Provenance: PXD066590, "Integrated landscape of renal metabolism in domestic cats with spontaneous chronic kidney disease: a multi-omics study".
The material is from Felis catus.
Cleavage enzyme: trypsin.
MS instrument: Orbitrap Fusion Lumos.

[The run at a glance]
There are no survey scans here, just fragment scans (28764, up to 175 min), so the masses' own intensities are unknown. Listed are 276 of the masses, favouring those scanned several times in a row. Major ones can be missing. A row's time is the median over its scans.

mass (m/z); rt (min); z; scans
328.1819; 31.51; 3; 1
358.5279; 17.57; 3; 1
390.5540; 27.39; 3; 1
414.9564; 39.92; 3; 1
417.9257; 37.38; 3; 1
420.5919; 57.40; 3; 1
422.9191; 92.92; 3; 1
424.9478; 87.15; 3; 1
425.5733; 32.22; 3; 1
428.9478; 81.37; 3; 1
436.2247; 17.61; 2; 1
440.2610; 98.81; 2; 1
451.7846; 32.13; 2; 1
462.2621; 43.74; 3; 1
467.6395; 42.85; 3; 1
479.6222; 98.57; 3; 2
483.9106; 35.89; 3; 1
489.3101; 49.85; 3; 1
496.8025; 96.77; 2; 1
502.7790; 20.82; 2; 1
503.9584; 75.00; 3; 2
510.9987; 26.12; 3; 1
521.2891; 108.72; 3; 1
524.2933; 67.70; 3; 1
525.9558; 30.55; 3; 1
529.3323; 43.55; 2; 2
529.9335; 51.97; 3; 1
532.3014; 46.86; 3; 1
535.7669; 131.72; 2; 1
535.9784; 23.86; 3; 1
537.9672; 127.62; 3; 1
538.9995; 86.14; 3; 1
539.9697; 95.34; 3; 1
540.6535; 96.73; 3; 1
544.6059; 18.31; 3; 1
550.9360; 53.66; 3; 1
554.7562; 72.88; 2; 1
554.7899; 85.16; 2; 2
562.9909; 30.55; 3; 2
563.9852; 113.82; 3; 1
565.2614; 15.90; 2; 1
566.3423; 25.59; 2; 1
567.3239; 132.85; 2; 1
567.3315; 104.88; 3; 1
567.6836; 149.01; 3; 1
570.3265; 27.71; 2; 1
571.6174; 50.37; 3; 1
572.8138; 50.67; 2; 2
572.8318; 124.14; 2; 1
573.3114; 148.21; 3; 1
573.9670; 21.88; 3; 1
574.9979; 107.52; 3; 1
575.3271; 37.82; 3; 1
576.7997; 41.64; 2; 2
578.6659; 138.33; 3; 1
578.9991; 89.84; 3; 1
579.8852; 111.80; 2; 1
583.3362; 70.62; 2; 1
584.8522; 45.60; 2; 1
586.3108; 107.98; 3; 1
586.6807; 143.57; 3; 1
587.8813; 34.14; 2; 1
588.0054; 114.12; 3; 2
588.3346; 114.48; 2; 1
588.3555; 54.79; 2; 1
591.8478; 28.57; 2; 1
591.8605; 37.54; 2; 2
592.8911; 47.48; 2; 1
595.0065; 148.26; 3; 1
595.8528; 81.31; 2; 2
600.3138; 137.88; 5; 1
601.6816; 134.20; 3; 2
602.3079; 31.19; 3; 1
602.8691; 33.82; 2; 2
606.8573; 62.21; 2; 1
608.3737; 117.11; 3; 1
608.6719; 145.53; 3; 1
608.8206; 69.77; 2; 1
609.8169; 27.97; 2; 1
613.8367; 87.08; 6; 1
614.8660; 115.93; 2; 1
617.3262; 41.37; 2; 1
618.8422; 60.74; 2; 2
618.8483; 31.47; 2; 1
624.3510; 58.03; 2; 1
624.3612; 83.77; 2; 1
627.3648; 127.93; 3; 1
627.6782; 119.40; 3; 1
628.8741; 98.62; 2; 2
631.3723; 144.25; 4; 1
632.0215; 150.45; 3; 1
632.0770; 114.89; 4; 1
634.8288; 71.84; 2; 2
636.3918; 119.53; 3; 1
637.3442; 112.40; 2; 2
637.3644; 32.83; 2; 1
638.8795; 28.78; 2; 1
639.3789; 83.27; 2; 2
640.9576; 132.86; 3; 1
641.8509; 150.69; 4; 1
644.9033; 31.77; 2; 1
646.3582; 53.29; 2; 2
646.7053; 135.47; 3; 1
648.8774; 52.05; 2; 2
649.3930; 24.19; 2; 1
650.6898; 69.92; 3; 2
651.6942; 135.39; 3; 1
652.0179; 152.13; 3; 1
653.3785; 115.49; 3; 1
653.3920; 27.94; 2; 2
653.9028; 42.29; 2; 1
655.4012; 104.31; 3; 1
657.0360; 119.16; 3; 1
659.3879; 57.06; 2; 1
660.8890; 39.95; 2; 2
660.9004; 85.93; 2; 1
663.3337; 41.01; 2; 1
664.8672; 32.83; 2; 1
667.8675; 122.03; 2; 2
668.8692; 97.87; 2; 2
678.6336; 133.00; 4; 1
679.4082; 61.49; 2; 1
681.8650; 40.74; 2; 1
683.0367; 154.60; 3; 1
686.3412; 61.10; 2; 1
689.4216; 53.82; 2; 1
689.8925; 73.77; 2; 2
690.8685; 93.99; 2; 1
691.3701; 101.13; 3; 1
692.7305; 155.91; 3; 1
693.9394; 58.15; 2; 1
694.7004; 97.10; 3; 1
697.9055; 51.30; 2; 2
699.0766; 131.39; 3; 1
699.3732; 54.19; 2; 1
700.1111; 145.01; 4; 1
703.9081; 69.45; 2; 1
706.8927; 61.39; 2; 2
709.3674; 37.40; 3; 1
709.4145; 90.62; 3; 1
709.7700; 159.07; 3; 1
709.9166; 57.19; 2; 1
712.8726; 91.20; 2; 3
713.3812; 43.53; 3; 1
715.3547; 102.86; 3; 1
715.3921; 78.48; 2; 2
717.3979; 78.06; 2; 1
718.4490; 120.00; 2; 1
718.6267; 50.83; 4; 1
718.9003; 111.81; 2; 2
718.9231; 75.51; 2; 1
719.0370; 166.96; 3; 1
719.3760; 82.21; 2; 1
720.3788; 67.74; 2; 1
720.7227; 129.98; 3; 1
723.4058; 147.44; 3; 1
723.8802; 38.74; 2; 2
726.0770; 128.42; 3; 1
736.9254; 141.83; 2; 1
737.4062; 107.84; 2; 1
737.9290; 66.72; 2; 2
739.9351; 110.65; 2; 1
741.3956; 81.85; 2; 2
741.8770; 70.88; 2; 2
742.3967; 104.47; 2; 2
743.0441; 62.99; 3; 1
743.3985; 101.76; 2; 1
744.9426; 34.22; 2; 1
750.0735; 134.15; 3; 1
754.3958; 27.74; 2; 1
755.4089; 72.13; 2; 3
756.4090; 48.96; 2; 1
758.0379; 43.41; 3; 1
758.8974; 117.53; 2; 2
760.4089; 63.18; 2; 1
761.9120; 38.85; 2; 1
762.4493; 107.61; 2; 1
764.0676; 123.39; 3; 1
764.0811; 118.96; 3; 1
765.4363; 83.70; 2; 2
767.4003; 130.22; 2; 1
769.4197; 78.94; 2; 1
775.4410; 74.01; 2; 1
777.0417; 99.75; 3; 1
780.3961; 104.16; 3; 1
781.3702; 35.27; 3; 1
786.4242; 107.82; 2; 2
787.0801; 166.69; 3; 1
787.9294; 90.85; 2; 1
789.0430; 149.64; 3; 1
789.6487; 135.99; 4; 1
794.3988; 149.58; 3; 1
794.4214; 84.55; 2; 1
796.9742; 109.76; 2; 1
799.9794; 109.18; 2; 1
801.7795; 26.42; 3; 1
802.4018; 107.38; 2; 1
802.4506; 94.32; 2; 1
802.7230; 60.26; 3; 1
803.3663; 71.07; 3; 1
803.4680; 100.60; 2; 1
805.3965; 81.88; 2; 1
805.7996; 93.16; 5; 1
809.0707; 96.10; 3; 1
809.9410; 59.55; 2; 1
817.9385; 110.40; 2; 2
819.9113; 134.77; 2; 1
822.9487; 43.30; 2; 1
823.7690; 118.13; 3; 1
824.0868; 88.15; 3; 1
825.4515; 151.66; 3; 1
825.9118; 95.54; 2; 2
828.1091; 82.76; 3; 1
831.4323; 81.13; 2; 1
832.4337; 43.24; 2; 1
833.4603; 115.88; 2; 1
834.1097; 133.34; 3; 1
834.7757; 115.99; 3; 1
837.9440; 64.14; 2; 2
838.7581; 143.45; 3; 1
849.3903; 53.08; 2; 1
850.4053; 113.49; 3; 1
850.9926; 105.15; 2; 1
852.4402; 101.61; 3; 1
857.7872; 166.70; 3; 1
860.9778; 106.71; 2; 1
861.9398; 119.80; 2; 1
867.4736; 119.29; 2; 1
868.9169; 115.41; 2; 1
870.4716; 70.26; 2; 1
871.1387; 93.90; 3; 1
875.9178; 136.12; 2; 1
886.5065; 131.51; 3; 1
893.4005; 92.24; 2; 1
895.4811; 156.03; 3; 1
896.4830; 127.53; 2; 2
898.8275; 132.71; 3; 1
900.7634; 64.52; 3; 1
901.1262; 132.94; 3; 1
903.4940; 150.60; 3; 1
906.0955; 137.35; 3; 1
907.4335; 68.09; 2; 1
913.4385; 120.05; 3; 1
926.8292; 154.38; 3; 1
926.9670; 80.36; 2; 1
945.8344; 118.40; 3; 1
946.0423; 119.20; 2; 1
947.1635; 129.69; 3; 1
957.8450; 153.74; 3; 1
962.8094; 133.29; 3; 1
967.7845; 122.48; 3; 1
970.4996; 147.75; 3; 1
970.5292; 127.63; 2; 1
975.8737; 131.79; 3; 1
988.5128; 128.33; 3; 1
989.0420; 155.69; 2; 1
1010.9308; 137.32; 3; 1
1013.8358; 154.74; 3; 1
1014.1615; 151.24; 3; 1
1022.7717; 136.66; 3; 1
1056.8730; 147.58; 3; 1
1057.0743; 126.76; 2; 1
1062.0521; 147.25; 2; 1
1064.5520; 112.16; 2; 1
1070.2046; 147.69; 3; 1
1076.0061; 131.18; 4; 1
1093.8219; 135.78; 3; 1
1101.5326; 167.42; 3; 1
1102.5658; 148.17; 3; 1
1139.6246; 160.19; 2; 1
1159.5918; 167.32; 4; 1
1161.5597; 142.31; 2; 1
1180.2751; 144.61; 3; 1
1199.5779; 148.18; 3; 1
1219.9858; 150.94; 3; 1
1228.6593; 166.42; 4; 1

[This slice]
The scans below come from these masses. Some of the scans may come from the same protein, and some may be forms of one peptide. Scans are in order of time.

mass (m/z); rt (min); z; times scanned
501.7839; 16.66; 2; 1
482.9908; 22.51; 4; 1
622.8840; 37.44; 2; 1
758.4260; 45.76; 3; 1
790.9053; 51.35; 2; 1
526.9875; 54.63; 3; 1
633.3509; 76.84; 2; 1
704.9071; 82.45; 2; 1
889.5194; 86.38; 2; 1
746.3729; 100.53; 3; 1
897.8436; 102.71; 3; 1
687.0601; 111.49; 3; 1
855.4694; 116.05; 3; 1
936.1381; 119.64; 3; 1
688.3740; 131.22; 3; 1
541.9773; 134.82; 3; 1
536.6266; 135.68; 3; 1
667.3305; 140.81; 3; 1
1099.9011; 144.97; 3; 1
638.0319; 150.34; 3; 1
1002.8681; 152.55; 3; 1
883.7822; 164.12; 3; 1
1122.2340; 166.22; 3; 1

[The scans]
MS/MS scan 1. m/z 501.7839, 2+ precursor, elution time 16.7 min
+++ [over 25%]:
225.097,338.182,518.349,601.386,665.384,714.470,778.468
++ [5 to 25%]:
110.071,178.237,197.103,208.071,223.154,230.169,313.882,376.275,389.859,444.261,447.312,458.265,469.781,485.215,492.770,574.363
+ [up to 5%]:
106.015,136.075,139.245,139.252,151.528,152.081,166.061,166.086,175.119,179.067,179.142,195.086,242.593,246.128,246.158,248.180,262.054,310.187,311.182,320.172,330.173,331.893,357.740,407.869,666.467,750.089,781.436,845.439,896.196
Likeliest peptide: SHIM[Oxidation]AAK[TMT6plex]
Certainty: firm, 99%
Could also be: nothing close
Protein: T-complex protein 1 subunit epsilon (CCT5, A0ABI7YZ56)
Interpreted peaks: 376.275 = y1; 447.312 = y2; 518.349 = y3; 665.384 = y4; 778.468 = y5; 458.265 = y6²⁺; 225.097 = b2; 338.182 = b3; 485.215 = b4; 601.386 = y4-CH4SO; 714.470 = y5-CH4SO; 320.172 = b3-H2O; 197.103 = a2; 310.187 = a3; 469.781 = precursor-CH4SO²⁺; 110.071 = imm H; 230.169 = cleaved tag

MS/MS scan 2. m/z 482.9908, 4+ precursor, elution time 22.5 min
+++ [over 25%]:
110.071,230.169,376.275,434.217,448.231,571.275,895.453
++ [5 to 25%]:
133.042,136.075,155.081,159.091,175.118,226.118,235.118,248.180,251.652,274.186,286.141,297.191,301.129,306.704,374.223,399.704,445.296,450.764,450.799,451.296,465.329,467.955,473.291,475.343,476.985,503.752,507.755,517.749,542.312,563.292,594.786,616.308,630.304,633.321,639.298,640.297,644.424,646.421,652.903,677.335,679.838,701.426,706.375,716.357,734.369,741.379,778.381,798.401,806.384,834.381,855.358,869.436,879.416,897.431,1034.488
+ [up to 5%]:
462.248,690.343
Likeliest peptide: [TMT6plex]-GSVC[Carbamidomethyl]TYHPGAVHC[Carbamidomethyl]VR
Certainty: firm, 99%
Could also be: nothing close
Protein: Sushi domain containing 2 (SUSD2, A0ABI7ZJR8)
Interpreted peaks: 175.118 = y1; 274.186 = y2; 434.217 = y3; 571.275 = y4; 286.141 = y4²⁺; 741.379 = y6; 798.401 = y7; 399.704 = y7²⁺; 895.453 = y8; 448.231 = y8²⁺; 374.223 = b2; 473.291 = b3; 633.321 = b4; 734.369 = b5; 897.431 = b6; 1034.488 = b7; 517.749 = b7²⁺; 594.786 = b9²⁺; 630.304 = b10²⁺; 679.838 = b11²⁺; 640.297 = y11-NH3²⁺; 716.357 = b5-H2O; 879.416 = b6-H2O; 445.296 = a3; 706.375 = a5; 869.436 = a6; 155.081 = int(PG); 226.118 = int(PGA); 235.118 = int(HP); 301.129 = int(YH); 462.248 = int(PGAVH); 110.071 = imm H; 133.042 = imm C(cam); 136.075 = imm Y; 230.169 = cleaved tag

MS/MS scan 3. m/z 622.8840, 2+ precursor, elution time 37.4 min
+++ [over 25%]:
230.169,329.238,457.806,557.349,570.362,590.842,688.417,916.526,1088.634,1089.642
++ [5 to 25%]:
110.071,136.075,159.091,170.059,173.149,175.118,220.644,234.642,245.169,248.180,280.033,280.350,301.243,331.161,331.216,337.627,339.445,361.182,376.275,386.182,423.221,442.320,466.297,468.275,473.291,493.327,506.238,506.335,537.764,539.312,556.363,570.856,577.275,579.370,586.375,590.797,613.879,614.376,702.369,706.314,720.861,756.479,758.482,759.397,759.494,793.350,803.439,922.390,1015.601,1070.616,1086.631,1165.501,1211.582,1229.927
Likeliest peptide: [TMT6plex]-VLN[Deamidated]PSGAK[TMT6plex]
Certainty: good, 95%
Could also be: nothing close
Protein: Calponin-homology (CH) domain-containing protein (FLNC, A0ABI7X0H7)
Interpreted peaks: 376.275 = y1; 688.417 = y5; 803.439 = y6; 916.526 = y7; 329.238 = b1; 442.320 = b2; 557.349 = b3; 301.243 = a1; 613.879 = precursor-H2O²⁺; 614.376 = precursor-NH3²⁺; 230.169 = cleaved tag

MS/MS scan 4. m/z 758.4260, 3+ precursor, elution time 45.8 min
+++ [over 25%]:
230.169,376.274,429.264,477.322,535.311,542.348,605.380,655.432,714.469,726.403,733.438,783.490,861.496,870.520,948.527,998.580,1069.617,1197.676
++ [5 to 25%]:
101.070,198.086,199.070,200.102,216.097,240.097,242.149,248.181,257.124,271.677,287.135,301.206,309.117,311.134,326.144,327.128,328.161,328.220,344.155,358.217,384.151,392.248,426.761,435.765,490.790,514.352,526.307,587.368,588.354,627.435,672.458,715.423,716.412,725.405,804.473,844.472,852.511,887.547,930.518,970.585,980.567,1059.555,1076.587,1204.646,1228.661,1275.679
Likeliest peptide: [TMT6plex]-AQLLQSQAQQSGAQQTK[TMT6plex]
Certainty: firm, 99%
Could also be: nothing close
Protein: Septin 11 (SEPTIN11, A0ABI8A0Q8)
Interpreted peaks: 376.274 = y1; 477.322 = y2; 605.380 = y3; 733.438 = y4; 804.473 = y5; 861.496 = y6; 948.527 = y7; 1076.587 = y8; 1204.646 = y9; 1275.679 = y10; 301.206 = b1; 429.264 = b2; 542.348 = b3; 655.432 = b4; 783.490 = b5; 870.520 = b6; 998.580 = b7; 1069.617 = b8; 1197.676 = b9; 587.368 = y3-H2O; 588.354 = y3-NH3; 715.423 = y4-H2O; 716.412 = y4-NH3; 358.217 = y4-H2O²⁺; 844.472 = y6-NH3; 930.518 = y7-H2O; 1059.555 = y8-NH3; 852.511 = b6-H2O; 980.567 = b7-H2O; 514.352 = a3; 627.435 = a4; 970.585 = a7; 198.086 = int(QS-H2O); 200.102 = int(QA); 216.097 = int(QS); 242.149 = int(QL); 257.124 = int(QQ); 287.135 = int(SQA); 326.144 = int(QSQ-H2O); 328.161 = int(QAQ); 344.155 = int(QSQ); 101.070 = imm Q; 230.169 = cleaved tag

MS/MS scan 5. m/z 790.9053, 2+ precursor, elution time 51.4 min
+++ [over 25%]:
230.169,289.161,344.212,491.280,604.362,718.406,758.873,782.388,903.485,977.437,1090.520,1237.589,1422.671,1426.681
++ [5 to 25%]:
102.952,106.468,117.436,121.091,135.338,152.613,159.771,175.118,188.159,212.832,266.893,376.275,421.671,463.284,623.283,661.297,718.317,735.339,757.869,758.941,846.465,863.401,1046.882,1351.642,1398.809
Likeliest peptide: [TMT6plex]-NFINQGPYENR
Certainty: firm, 99%
Could also be: nothing close
Protein: Vacuolar proton pump subunit B (ATP6V1B1, A0ABI7XNK7)
Interpreted peaks: 175.118 = y1; 289.161 = y2; 735.339 = y6; 863.401 = y7; 977.437 = y8; 1090.520 = y9; 1237.589 = y10; 344.212 = b1; 491.280 = b2; 604.362 = b3; 718.406 = b4; 846.465 = b5; 903.485 = b6; 661.297 = y5-NH3; 718.317 = y6-NH3; 463.284 = a2; 782.388 = precursor-NH3²⁺; 230.169 = cleaved tag

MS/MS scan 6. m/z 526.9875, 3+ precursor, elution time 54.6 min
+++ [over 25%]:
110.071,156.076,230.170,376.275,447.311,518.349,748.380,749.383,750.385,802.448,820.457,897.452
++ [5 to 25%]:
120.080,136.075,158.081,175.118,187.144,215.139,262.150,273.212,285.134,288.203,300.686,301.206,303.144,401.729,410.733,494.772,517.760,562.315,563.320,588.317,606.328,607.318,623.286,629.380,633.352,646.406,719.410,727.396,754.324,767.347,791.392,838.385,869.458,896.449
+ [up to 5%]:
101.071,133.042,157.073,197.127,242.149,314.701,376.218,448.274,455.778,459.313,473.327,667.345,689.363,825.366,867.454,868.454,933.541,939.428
Likeliest peptide: [TMT6plex]-TSSTITLQAAK[TMT6plex]
Certainty: firm, 99%
Could also be: nothing close
Protein: Myosin light chain kinase, smooth muscle (MYLK, A0ABI7XTJ0)
Interpreted peaks: 376.275 = y1; 447.311 = y2; 518.349 = y3; 646.406 = y4; 606.328 = b4; 719.410 = b5; 820.457 = b6; 933.541 = b7; 629.380 = y4-NH3; 588.317 = b4-H2O; 802.448 = b6-H2O; 101.071 = imm Q; 230.170 = cleaved tag

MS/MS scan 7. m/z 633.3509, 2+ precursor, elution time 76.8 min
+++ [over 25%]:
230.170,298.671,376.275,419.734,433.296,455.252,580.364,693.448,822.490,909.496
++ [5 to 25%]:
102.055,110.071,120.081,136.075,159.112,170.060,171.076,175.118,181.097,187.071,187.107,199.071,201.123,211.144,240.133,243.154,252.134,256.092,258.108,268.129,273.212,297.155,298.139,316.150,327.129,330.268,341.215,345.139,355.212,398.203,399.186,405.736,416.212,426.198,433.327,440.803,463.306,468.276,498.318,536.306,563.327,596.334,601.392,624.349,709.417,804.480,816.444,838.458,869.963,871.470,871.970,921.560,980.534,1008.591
Likeliest peptide: AGESVELFGK[TMT6plex]
Certainty: firm, 99%
Could also be: nothing close
Protein: Myosin light chain kinase, smooth muscle (MYLK, A0ABI7XTJ0)
Interpreted peaks: 376.275 = y1; 433.296 = y2; 580.364 = y3; 693.448 = y4; 822.490 = y5; 921.560 = y6; 1008.591 = y7; 258.108 = b3; 345.139 = b4; 804.480 = y5-H2O; 327.129 = b4-H2O; 426.198 = b5-H2O; 624.349 = precursor-H2O²⁺; 159.112 = int(SV-CO); 187.071 = int(GE); 187.107 = int(SV); 298.139 = int(ESV-H2O); 316.150 = int(ESV); 102.055 = imm E; 120.081 = imm F; 230.170 = cleaved tag

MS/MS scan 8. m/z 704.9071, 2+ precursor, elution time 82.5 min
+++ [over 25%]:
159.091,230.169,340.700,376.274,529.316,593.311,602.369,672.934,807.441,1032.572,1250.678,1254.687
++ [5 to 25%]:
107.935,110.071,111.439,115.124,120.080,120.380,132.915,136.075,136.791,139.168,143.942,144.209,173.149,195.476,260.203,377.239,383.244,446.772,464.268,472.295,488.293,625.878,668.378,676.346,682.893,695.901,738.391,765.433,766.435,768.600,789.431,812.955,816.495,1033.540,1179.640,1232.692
Likeliest peptide: [TMT6plex]-FSELTPEK[TMT6plex]
Certainty: firm, 98%
Could also be: nothing close
Protein: T-complex protein 1 subunit epsilon (CCT5, A0ABI7YZ56)
Interpreted peaks: 376.274 = y1; 602.369 = y3; 816.495 = y5; 1032.572 = y7; 377.239 = b1; 464.268 = b2; 593.311 = b3; 807.441 = b5; 1033.540 = b7; 488.293 = y2-NH3; 789.431 = b5-H2O; 695.901 = precursor-H2O²⁺; 120.080 = imm F; 230.169 = cleaved tag

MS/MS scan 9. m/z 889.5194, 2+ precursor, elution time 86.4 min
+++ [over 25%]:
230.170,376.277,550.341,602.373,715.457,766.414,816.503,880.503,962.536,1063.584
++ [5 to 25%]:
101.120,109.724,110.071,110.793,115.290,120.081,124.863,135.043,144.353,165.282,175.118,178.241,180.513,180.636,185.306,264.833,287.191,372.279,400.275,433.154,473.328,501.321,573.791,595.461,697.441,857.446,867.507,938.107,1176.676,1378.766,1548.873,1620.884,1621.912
Likeliest peptide: [TMT6plex]-GLTTLTPVSESSK[TMT6plex]
Certainty: firm, 99%
Could also be: nothing close
Protein: Transporter (SLC6A8, A0ABI7VUG6)
Interpreted peaks: 376.277 = y1; 550.341 = y3; 766.414 = y5; 962.536 = y7; 1063.584 = y8; 1176.676 = y9; 1378.766 = y11; 287.191 = b1; 400.275 = b2; 501.321 = b3; 602.373 = b4; 715.457 = b5; 816.503 = b6; 697.441 = b5-H2O; 372.279 = a2; 473.328 = a3; 230.170 = cleaved tag

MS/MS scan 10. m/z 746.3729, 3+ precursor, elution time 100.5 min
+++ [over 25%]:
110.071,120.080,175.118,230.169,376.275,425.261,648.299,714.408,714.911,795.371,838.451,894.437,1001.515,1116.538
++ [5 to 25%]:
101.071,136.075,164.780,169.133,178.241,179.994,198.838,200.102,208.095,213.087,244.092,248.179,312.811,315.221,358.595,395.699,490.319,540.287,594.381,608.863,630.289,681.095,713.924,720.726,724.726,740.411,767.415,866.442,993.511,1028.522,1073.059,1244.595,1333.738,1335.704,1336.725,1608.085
Likeliest peptide: [TMT6plex]-SEDSFVVQDYAQVDHIR
Certainty: firm, 99%
Could also be: nothing close
Protein: Rho guanine nucleotide exchange factor 16 (ARHGEF16, A0ABI7YJK4)
Interpreted peaks: 175.118 = y1; 425.261 = y3; 540.287 = y4; 767.415 = y6; 838.451 = y7; 1001.515 = y8; 1116.538 = y9; 1244.595 = y10; 648.299 = b4; 795.371 = b5; 894.437 = b6; 993.511 = b7; 630.289 = b4-H2O; 866.442 = a6; 200.102 = int(AQ); 244.092 = int(QD); 101.071 = imm Q; 110.071 = imm H; 120.080 = imm F; 136.075 = imm Y; 230.169 = cleaved tag

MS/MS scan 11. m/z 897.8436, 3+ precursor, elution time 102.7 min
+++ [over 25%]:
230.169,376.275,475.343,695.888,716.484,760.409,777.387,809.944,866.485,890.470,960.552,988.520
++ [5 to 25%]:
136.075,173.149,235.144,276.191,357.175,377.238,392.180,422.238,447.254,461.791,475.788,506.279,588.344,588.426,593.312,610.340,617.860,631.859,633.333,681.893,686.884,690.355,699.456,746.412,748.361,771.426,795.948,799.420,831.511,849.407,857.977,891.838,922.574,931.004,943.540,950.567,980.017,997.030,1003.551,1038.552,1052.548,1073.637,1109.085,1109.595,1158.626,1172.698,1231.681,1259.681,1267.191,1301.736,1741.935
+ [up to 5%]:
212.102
Likeliest peptide: [TMT6plex]-FESK[TMT6plex]PQSQEVIEDQIVK[TMT6plex]
Certainty: firm, 99%
Could also be: nothing close
Protein: Myosin light chain kinase, smooth muscle (MYLK, A0ABI7XTJ0)
Interpreted peaks: 376.275 = y1; 475.343 = y2; 588.426 = y3; 716.484 = y4; 831.511 = y5; 960.552 = y6; 1073.637 = y7; 1172.698 = y8; 1301.736 = y9; 1741.935 = y13; 377.238 = b1; 506.279 = b2; 593.312 = b3; 950.567 = b4; 475.788 = b4²⁺; 588.344 = b6²⁺; 631.859 = b7²⁺; 695.888 = b8²⁺; 760.409 = b9²⁺; 809.944 = b10²⁺; 866.485 = b11²⁺; 931.004 = b12²⁺; 988.520 = b13²⁺; 1052.548 = b14²⁺; 1109.085 = b15²⁺; 1158.626 = b16²⁺; 699.456 = y4-NH3; 686.884 = b8-H2O²⁺; 857.977 = b11-NH3²⁺; 922.574 = a4; 891.838 = precursor-H2O³⁺; 357.175 = int(QEV); 230.169 = cleaved tag; 1109.595 = b15²⁺ iso1

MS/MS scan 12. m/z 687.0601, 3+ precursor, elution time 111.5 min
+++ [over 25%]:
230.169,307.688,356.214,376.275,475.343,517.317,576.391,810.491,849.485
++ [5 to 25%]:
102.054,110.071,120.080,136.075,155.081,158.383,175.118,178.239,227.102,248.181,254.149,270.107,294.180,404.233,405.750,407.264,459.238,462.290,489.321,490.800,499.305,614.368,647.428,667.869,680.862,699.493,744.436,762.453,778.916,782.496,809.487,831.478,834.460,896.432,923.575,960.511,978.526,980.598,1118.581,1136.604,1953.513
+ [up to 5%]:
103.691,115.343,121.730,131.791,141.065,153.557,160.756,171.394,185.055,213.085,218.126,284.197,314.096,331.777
Likeliest peptide: [TMT6plex]-SSLPPVLGTESDATVK[TMT6plex]
Certainty: firm, 99%
Could also be: nothing close
Protein: Myosin light chain kinase, smooth muscle (MYLK, A0ABI7XTJ0)
Interpreted peaks: 376.275 = y1; 475.343 = y2; 576.391 = y3; 647.428 = y4; 762.453 = y5; 849.485 = y6; 978.526 = y7; 1136.604 = y9; 404.233 = b2; 517.317 = b3; 614.368 = b4; 810.491 = b6; 923.575 = b7; 980.598 = b8; 744.436 = y5-H2O; 831.478 = y6-H2O; 960.511 = y7-H2O; 1118.581 = y9-H2O; 499.305 = b3-H2O; 489.321 = a3; 782.496 = a6; 294.180 = int(PPV); 407.264 = int(LPPV); 102.054 = imm E; 230.169 = cleaved tag

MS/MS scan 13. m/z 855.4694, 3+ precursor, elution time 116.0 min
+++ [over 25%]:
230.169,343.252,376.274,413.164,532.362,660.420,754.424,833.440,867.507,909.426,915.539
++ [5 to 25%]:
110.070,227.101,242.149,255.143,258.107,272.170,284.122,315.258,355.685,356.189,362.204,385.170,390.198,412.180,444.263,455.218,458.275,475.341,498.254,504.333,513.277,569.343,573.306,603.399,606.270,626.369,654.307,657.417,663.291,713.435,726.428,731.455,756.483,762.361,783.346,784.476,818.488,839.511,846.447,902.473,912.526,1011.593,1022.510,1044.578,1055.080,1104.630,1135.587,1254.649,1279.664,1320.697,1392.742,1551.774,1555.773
Likeliest peptide: [TMT6plex]-LPEGQIPEGELQEPSAGAGVK[TMT6plex]
Certainty: firm, 99%
Could also be: nothing close
Protein: PDZ domain-containing protein (ALPK3, A0ABI7XKR1)
Interpreted peaks: 376.274 = y1; 475.341 = y2; 532.362 = y3; 603.399 = y4; 660.420 = y5; 731.455 = y6; 818.488 = y7; 915.539 = y8; 458.275 = y8²⁺; 1044.578 = y9; 343.252 = b1; 569.343 = b3; 626.369 = b4; 754.424 = b5; 867.507 = b6; 1279.664 = b10; 1392.742 = b11; 315.258 = a1; 726.428 = a5; 839.511 = a6; 227.101 = int(PE); 242.149 = int(QI); 258.107 = int(QE); 284.122 = int(PEG); 385.170 = int(EPSA); 412.180 = int(PEGQ); 413.164 = int(PEGE); 654.307 = int(PEGELQ); 230.169 = cleaved tag

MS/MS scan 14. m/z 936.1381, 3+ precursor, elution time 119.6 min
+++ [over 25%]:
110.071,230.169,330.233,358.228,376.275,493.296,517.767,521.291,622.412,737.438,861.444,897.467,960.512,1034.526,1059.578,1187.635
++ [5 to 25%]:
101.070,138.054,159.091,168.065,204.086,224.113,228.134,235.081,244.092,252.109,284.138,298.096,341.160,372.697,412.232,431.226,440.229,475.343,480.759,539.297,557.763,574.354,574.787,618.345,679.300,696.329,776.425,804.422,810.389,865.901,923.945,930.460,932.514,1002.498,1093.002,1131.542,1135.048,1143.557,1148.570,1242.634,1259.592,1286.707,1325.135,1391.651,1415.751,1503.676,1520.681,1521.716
Likeliest peptide: [TMT6plex]-QYPWGVVQVENENHC[Carbamidomethyl]DFVK[TMT6plex]
Certainty: firm, 99%
Could also be: nothing close
Protein: Septin 11 (SEPTIN11, A0ABI8A0Q8)
Interpreted peaks: 376.275 = y1; 475.343 = y2; 622.412 = y3; 737.438 = y4; 897.467 = y5; 1034.526 = y6; 517.767 = y6²⁺; 1148.570 = y7; 574.787 = y7²⁺; 1391.651 = y9; 696.329 = y9²⁺; 810.389 = y11²⁺; 923.945 = y13²⁺; 1143.557 = y17²⁺; 358.228 = b1; 521.291 = b2; 618.345 = b3; 804.422 = b4; 861.444 = b5; 960.512 = b6; 1059.578 = b7; 1187.635 = b8; 1286.707 = b9; 1415.751 = b10; 1093.002 = b16²⁺; 440.229 = y5-H2O²⁺; 1131.542 = y7-NH3; 1259.592 = y8-H2O; 1503.676 = y10-NH3; 865.901 = y12-NH3²⁺; 1135.048 = y17-NH3²⁺; 330.233 = a1; 493.296 = a2; 776.425 = a4; 932.514 = a6; 930.460 = precursor-NH3³⁺; 224.113 = int(NH-CO); 228.134 = int(VQ); 244.092 = int(EN); 252.109 = int(NH); 284.138 = int(PW); 298.096 = int(HC[Carbamidomethyl]); 341.160 = int(PWG); 539.297 = int(PWGVV); 101.070 = imm Q; 110.071 = imm H; 159.091 = imm W; 230.169 = cleaved tag

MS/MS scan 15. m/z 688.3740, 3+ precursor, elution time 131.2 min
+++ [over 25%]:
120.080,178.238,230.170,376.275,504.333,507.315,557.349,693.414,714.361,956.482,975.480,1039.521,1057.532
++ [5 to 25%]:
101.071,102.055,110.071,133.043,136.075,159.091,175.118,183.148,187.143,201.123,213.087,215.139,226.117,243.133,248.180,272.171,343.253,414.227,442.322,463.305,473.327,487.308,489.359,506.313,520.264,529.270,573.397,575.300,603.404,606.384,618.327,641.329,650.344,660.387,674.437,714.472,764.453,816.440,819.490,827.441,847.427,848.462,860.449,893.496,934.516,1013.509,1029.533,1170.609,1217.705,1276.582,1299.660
Likeliest peptide: TIRPMDIETIEASVMK[TMT6plex]
Certainty: firm, 99%
Could also be: nothing close
Protein: Pyruvate dehydrogenase E1 component subunit beta (PDHB, A0ABI7YSZ8)
Interpreted peaks: 376.275 = y1; 507.315 = y2; 606.384 = y3; 693.414 = y4; 764.453 = y5; 893.496 = y6; 215.139 = b2; 714.361 = b6; 827.441 = b7; 414.227 = b7²⁺; 956.482 = b8; 1057.532 = b9; 529.270 = b9²⁺; 1170.609 = b10; 1299.660 = b11; 1039.521 = b9-H2O; 520.264 = b9-H2O²⁺; 641.329 = b11-H2O²⁺; 187.143 = a2; 1029.533 = a9; 243.133 = int(IE); 102.055 = imm E; 230.170 = cleaved tag

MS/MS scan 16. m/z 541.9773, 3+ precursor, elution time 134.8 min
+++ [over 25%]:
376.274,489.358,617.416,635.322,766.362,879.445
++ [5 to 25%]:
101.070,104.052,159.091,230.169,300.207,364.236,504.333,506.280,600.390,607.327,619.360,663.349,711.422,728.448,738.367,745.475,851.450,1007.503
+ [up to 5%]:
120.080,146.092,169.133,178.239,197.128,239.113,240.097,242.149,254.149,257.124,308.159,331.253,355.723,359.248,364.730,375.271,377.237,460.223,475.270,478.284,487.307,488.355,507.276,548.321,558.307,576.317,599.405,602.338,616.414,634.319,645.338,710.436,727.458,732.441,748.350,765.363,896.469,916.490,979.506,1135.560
Likeliest peptide: [TMT6plex]-FEEMIQQIK[TMT6plex]
Certainty: firm, 99%
Could also be: nothing close
Protein: T-complex protein 1 subunit epsilon (CCT5, A0ABI7YZ56)
Interpreted peaks: 376.274 = y1; 489.358 = y2; 617.416 = y3; 745.475 = y4; 377.237 = b1; 506.280 = b2; 635.322 = b3; 766.362 = b4; 879.445 = b5; 1007.503 = b6; 1135.560 = b7; 359.248 = y1-NH3; 599.405 = y3-H2O; 600.390 = y3-NH3; 728.448 = y4-NH3; 364.730 = y4-NH3²⁺; 748.350 = b4-H2O; 478.284 = a2; 607.327 = a3; 738.367 = a4; 851.450 = a5; 979.506 = a6; 242.149 = int(IQ); 257.124 = int(QQ); 101.070 = imm Q; 104.052 = imm M; 120.080 = imm F; 230.169 = cleaved tag

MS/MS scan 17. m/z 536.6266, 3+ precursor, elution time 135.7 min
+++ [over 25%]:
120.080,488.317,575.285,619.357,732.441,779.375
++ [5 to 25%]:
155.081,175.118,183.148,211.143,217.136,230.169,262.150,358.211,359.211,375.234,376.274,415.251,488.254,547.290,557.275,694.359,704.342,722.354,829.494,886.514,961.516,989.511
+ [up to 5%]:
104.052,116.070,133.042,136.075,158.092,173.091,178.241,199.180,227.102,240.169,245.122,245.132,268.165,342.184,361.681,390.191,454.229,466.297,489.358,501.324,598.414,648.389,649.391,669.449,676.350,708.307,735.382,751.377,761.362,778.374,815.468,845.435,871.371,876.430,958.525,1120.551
Likeliest peptide: [TMT6plex]-EESFGPIMIISR
Certainty: firm, 99%
Could also be: nothing close
Protein: 10-formyltetrahydrofolate dehydrogenase (ALDH1L1, A0ABI7XFW3)
Interpreted peaks: 175.118 = y1; 262.150 = y2; 375.234 = y3; 488.317 = y4; 619.357 = y5; 732.441 = y6; 829.494 = y7; 415.251 = y7²⁺; 886.514 = y8; 359.211 = b1; 488.254 = b2; 575.285 = b3; 722.354 = b4; 779.375 = b5; 876.430 = b6; 989.511 = b7; 1120.551 = b8; 158.092 = y1-NH3; 245.122 = y2-NH3; 358.211 = y3-NH3; 557.275 = b3-H2O; 704.342 = b4-H2O; 761.362 = b5-H2O; 547.290 = a3; 694.359 = a4; 751.377 = a5; 961.516 = a7; 155.081 = int(GP); 183.148 = int(PI-CO); 211.143 = int(PI); 217.136 = int(IM-CO); 245.132 = int(IM); 268.165 = int(GPI); 342.184 = int(PIM); 104.052 = imm M; 120.080 = imm F; 230.169 = cleaved tag

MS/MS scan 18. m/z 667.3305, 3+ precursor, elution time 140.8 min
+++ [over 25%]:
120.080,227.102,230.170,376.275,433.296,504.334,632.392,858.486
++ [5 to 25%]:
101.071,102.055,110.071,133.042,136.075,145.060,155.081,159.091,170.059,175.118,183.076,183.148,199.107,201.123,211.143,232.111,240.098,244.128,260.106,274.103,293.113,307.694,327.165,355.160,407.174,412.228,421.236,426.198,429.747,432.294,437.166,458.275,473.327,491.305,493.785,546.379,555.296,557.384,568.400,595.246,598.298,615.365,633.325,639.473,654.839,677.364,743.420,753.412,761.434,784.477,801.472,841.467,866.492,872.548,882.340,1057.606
Likeliest peptide: SGEYWC[Carbamidomethyl]VFLPEQAGK[TMT6plex]
Certainty: firm, 99%
Could also be: nothing close
Protein: Ig-like domain-containing protein (A0ABI8AEV8)
Interpreted peaks: 376.275 = y1; 433.296 = y2; 504.334 = y3; 632.392 = y4; 761.434 = y5; 858.486 = y6; 429.747 = y6²⁺; 145.060 = b2; 274.103 = b3; 437.166 = b4; 882.340 = b7; 615.365 = y4-NH3; 743.420 = y5-H2O; 841.467 = y6-NH3; 421.236 = y6-NH3²⁺; 183.148 = int(LP-CO); 199.107 = int(PE-CO); 211.143 = int(LP); 227.102 = int(PE); 232.111 = int(C[Carbamidomethyl]V-CO); 260.106 = int(C[Carbamidomethyl]V); 293.113 = int(EY); 355.160 = int(PEQ); 407.174 = int(C[Carbamidomethyl]VF); 426.198 = int(PEQA); 101.071 = imm Q; 102.055 = imm E; 120.080 = imm F; 133.042 = imm C(cam); 136.075 = imm Y; 159.091 = imm W; 230.170 = cleaved tag

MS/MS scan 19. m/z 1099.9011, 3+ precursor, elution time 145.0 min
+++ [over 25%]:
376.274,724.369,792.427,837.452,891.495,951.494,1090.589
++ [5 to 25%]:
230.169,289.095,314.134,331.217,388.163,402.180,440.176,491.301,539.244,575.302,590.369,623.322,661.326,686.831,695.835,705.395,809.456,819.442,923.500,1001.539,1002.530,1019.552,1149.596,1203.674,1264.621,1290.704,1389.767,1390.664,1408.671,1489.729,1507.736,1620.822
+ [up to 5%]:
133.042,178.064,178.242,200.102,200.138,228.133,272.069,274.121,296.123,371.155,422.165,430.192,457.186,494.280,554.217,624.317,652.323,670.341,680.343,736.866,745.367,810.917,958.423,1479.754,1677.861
Likeliest peptide: [TMT6plex]-TYETINPTDGSVIC[Carbamidomethyl]QVSLAQVSDVDK[TMT6plex]
Certainty: firm, 99%
Could also be: nothing close
Protein: 10-formyltetrahydrofolate dehydrogenase (ALDH1L1, A0ABI7XFW3)
Interpreted peaks: 376.274 = y1; 491.301 = y2; 590.369 = y3; 705.395 = y4; 792.427 = y5; 891.495 = y6; 1019.552 = y7; 1090.589 = y8; 1203.674 = y9; 1290.704 = y10; 1389.767 = y11; 1677.861 = y13; 331.217 = b1; 494.280 = b2; 623.322 = b3; 724.369 = b4; 837.452 = b5; 951.494 = b6; 1149.596 = b8; 1264.621 = b9; 1408.671 = b11; 1507.736 = b12; 1620.822 = b13; 1001.539 = y7-H2O; 1002.530 = y7-NH3; 819.442 = b5-H2O; 1390.664 = b11-H2O; 1489.729 = b12-H2O; 809.456 = a5; 923.500 = a6; 1479.754 = a12; 200.102 = int(AQ); 200.138 = int(IN-CO); 228.133 = int(IN); 274.121 = int(IC[Carbamidomethyl]); 289.095 = int(C[Carbamidomethyl]Q); 296.123 = int(PTD-H2O); 314.134 = int(PTD); 371.155 = int(PTDG); 388.163 = int(C[Carbamidomethyl]QV); 402.180 = int(IC[Carbamidomethyl]Q); 430.192 = int(QVSD); 133.042 = imm C(cam); 230.169 = cleaved tag

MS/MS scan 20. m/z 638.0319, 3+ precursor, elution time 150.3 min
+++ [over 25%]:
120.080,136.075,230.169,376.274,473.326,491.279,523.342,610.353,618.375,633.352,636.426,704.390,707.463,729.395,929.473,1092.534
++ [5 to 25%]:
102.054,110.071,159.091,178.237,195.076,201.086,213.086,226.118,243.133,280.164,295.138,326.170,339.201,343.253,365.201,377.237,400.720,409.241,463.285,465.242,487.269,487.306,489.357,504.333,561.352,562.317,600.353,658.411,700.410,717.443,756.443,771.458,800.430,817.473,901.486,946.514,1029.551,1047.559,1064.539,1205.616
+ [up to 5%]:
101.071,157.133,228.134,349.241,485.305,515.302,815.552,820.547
Likeliest peptide: [TMT6plex]-QELEAEYLAIFK[TMT6plex]
Certainty: firm, 99%
Could also be: nothing close
Protein: PX domain-containing protein (SNX6, A0ABI7X929)
Interpreted peaks: 376.274 = y1; 523.342 = y2; 636.426 = y3; 707.463 = y4; 820.547 = y5; 487.269 = b2; 600.353 = b3; 729.395 = b4; 800.430 = b5; 929.473 = b6; 1092.534 = b7; 1205.616 = b8; 1064.539 = a7; 101.071 = imm Q; 102.054 = imm E; 120.080 = imm F; 136.075 = imm Y; 230.169 = cleaved tag

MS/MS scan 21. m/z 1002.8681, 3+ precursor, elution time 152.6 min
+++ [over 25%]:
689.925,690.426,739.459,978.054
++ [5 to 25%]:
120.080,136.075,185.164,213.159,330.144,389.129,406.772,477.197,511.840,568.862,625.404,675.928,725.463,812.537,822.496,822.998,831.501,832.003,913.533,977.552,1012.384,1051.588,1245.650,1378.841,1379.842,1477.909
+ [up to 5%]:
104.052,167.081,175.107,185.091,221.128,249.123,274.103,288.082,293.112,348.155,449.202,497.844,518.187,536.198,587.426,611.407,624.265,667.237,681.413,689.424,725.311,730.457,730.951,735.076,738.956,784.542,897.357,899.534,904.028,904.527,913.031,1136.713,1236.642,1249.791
Likeliest peptide: [TMT6plex]-K[TMT6plex]GPAPLNLEVPSYEFTGDDMVIVG
Certainty: good, 90%
Could also be: nothing close
Protein: Cytochrome b-c1 complex subunit Rieske, mitochondrial (UQCRFS1, A0ABI7W692)
Interpreted peaks: 175.107 = y2; 587.426 = b1; 812.537 = b4; 406.772 = b4²⁺; 511.840 = b6²⁺; 1136.713 = b7; 568.862 = b7²⁺; 1249.791 = b8; 625.404 = b8²⁺; 1378.841 = b9; 689.925 = b9²⁺; 1477.909 = b10; 739.459 = b10²⁺; 831.501 = b12²⁺; 913.031 = b13²⁺; 977.552 = b14²⁺; 681.413 = b9-NH3²⁺; 730.457 = b10-H2O²⁺; 730.951 = b10-NH3²⁺; 822.496 = b12-H2O²⁺; 904.028 = b13-H2O²⁺; 904.527 = b13-NH3²⁺; 1236.642 = b19-NH3²⁺; 784.542 = a4; 167.081 = int(PS-H2O); 185.091 = int(PS); 185.164 = int(VI-CO); 213.159 = int(VI); 221.128 = int(FT-CO); 249.123 = int(FT); 274.103 = int(TGD); 288.082 = int(GDD); 293.112 = int(YE); 330.144 = int(PSY-H2O); 348.155 = int(PSY); 389.129 = int(TGDD); 477.197 = int(PSYE); 624.265 = int(PSYEF); 725.311 = int(PSYEFT); 104.052 = imm M; 120.080 = imm F; 136.075 = imm Y; 690.426 = b9²⁺ iso1; 822.998 = b12-H2O²⁺ iso1; 832.003 = b12²⁺ iso1; 913.533 = b13²⁺ iso1; 978.054 = b14²⁺ iso1; 1379.842 = b9 iso1

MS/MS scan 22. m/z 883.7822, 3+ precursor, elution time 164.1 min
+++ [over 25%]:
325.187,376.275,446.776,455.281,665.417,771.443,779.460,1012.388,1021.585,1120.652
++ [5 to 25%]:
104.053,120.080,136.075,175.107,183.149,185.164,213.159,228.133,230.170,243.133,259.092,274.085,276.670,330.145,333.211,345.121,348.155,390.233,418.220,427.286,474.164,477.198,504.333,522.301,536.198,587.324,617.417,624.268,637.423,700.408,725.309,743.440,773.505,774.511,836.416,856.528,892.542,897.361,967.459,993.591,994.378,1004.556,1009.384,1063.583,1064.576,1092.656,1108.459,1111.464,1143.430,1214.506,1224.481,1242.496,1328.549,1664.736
Relative to scan 21, this peptide measures about 357.26 Da lighter. Shared peaks include that scan's y2. Shifted by that mass: that scan's b4 to 455.281 (b3 here), b7 to 779.460 (b6 here), b8 to 892.542 (b7 here), b9 to 1021.585 (b8 here), b10 to 1120.652 (b9 here).
Likeliest peptide: [TMT6plex]-GPAPLNLEVPSYEFTGDDMVIVG
Certainty: good, 90%
Could also be: nothing close
Protein: Cytochrome b-c1 complex subunit Rieske, mitochondrial (UQCRFS1, A0ABI7W692)
Interpreted peaks: 175.107 = y2; 455.281 = b3; 665.417 = b5; 779.460 = b6; 892.542 = b7; 1021.585 = b8; 1120.652 = b9; 1004.556 = b8-NH3; 427.286 = a3; 637.423 = a5; 993.591 = a8; 1092.656 = a9; 185.164 = int(VI-CO); 213.159 = int(VI); 228.133 = int(LN); 243.133 = int(LE); 325.187 = int(PLN); 330.145 = int(PSY-H2O); 348.155 = int(PSY); 477.198 = int(PSYE); 624.268 = int(PSYEF); 725.309 = int(PSYEFT); 104.053 = imm M; 120.080 = imm F; 136.075 = imm Y; 230.170 = cleaved tag

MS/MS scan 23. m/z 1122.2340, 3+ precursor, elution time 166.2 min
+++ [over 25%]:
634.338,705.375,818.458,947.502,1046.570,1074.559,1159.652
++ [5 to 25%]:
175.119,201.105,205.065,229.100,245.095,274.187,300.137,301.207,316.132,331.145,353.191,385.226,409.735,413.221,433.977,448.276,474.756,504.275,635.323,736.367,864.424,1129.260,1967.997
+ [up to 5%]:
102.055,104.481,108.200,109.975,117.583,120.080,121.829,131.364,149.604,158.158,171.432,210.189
Likeliest peptide: [TMT6plex]-AFADALEVIPMALAENSGM[Oxidation]NPIQTMTEVR
Certainty: tentative, 50%
Could also be: [TMT6plex]-AFADALEVIPM[Oxidation]ALAENSGMNPIQTMTEVR (tentative, 45%)
Protein: T-complex protein 1 subunit epsilon (CCT5, A0ABI7YZ56)
Interpreted peaks (first sequence): 175.119 = y1; 274.187 = y2; 504.275 = y4; 635.323 = y5; 736.367 = y6; 864.424 = y7; 1074.559 = y9; 301.207 = b1; 448.276 = b2; 634.338 = b4; 705.375 = b5; 818.458 = b6; 947.502 = b7; 1046.570 = b8; 1159.652 = b9; 201.105 = int(PM-CO); 205.065 = int(GM[Oxidation]); 229.100 = int(PM); 300.137 = int(PMA); 413.221 = int(IPMA); 102.055 = imm E; 120.080 = imm F

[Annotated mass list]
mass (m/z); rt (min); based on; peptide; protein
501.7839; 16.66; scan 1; SHIM[Oxidation]AAK[TMT6plex]; CCT5
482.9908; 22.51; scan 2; [TMT6plex]-GSVC[Carbamidomethyl]TYHPGAVHC[Carbamidomethyl]VR; SUSD2
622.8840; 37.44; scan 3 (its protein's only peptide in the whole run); [TMT6plex]-VLN[Deamidated]PSGAK[TMT6plex]; FLNC (rests on one peptide)
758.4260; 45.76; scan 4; [TMT6plex]-AQLLQSQAQQSGAQQTK[TMT6plex]; SEPTIN11
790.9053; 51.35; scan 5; [TMT6plex]-NFINQGPYENR; ATP6V1B1
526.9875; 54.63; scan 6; [TMT6plex]-TSSTITLQAAK[TMT6plex]; MYLK
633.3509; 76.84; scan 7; AGESVELFGK[TMT6plex]; MYLK
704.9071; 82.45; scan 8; [TMT6plex]-FSELTPEK[TMT6plex]; CCT5
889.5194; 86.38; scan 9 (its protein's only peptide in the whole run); [TMT6plex]-GLTTLTPVSESSK[TMT6plex]; SLC6A8 (rests on one peptide)
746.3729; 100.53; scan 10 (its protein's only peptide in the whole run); [TMT6plex]-SEDSFVVQDYAQVDHIR; ARHGEF16 (rests on one peptide)
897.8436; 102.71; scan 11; [TMT6plex]-FESK[TMT6plex]PQSQEVIEDQIVK[TMT6plex]; MYLK
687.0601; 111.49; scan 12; [TMT6plex]-SSLPPVLGTESDATVK[TMT6plex]; MYLK
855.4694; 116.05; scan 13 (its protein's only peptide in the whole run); [TMT6plex]-LPEGQIPEGELQEPSAGAGVK[TMT6plex]; ALPK3 (rests on one peptide)
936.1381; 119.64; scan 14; [TMT6plex]-QYPWGVVQVENENHC[Carbamidomethyl]DFVK[TMT6plex]; SEPTIN11
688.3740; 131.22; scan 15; TIRPMDIETIEASVMK[TMT6plex]; PDHB
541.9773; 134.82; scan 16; [TMT6plex]-FEEMIQQIK[TMT6plex]; CCT5
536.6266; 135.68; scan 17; [TMT6plex]-EESFGPIMIISR; ALDH1L1
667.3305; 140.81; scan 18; SGEYWC[Carbamidomethyl]VFLPEQAGK[TMT6plex]; Ig-like domain-containing protein (A0ABI8AEV8)
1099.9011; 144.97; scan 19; [TMT6plex]-TYETINPTDGSVIC[Carbamidomethyl]QVSLAQVSDVDK[TMT6plex]; ALDH1L1
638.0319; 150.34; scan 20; [TMT6plex]-QELEAEYLAIFK[TMT6plex]; SNX6
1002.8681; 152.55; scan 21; [TMT6plex]-K[TMT6plex]GPAPLNLEVPSYEFTGDDMVIVG; UQCRFS1
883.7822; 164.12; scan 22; [TMT6plex]-GPAPLNLEVPSYEFTGDDMVIVG; UQCRFS1
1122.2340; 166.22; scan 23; [TMT6plex]-AFADALEVIPMALAENSGM[Oxidation]NPIQTMTEVR (site uncertain); CCT5

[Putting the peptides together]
- Scans 1, 8, 16 and 23: 4 peptides of T-complex protein 1 subunit epsilon (CCT5, A0ABI7YZ56). These scans cover residues 36-42, 285-293, 345-352 and 450-478 of its 541 residues.
- Scans 4 and 14: 2 peptides of Septin 11 (SEPTIN11, A0ABI8A0Q8). These scans cover residues 411-429 and 559-575 of its 586 residues.
- Scans 6, 7, 11 and 12: 4 peptides of Myosin light chain kinase, smooth muscle (MYLK, A0ABI7XTJ0). These scans cover residues 352-362, 427-443, 1339-1354 and 1382-1391 of its 2047 residues.
- Scans 17 and 19: 2 peptides of 10-formyltetrahydrofolate dehydrogenase (ALDH1L1, A0ABI7XFW3). These scans cover residues 438-463 and 803-814 of its 902 residues.
- Scans 21 and 22: 2 peptides of Cytochrome b-c1 complex subunit Rieske, mitochondrial (UQCRFS1, A0ABI7W692). These scans cover residues 251-274 of its 274 residues.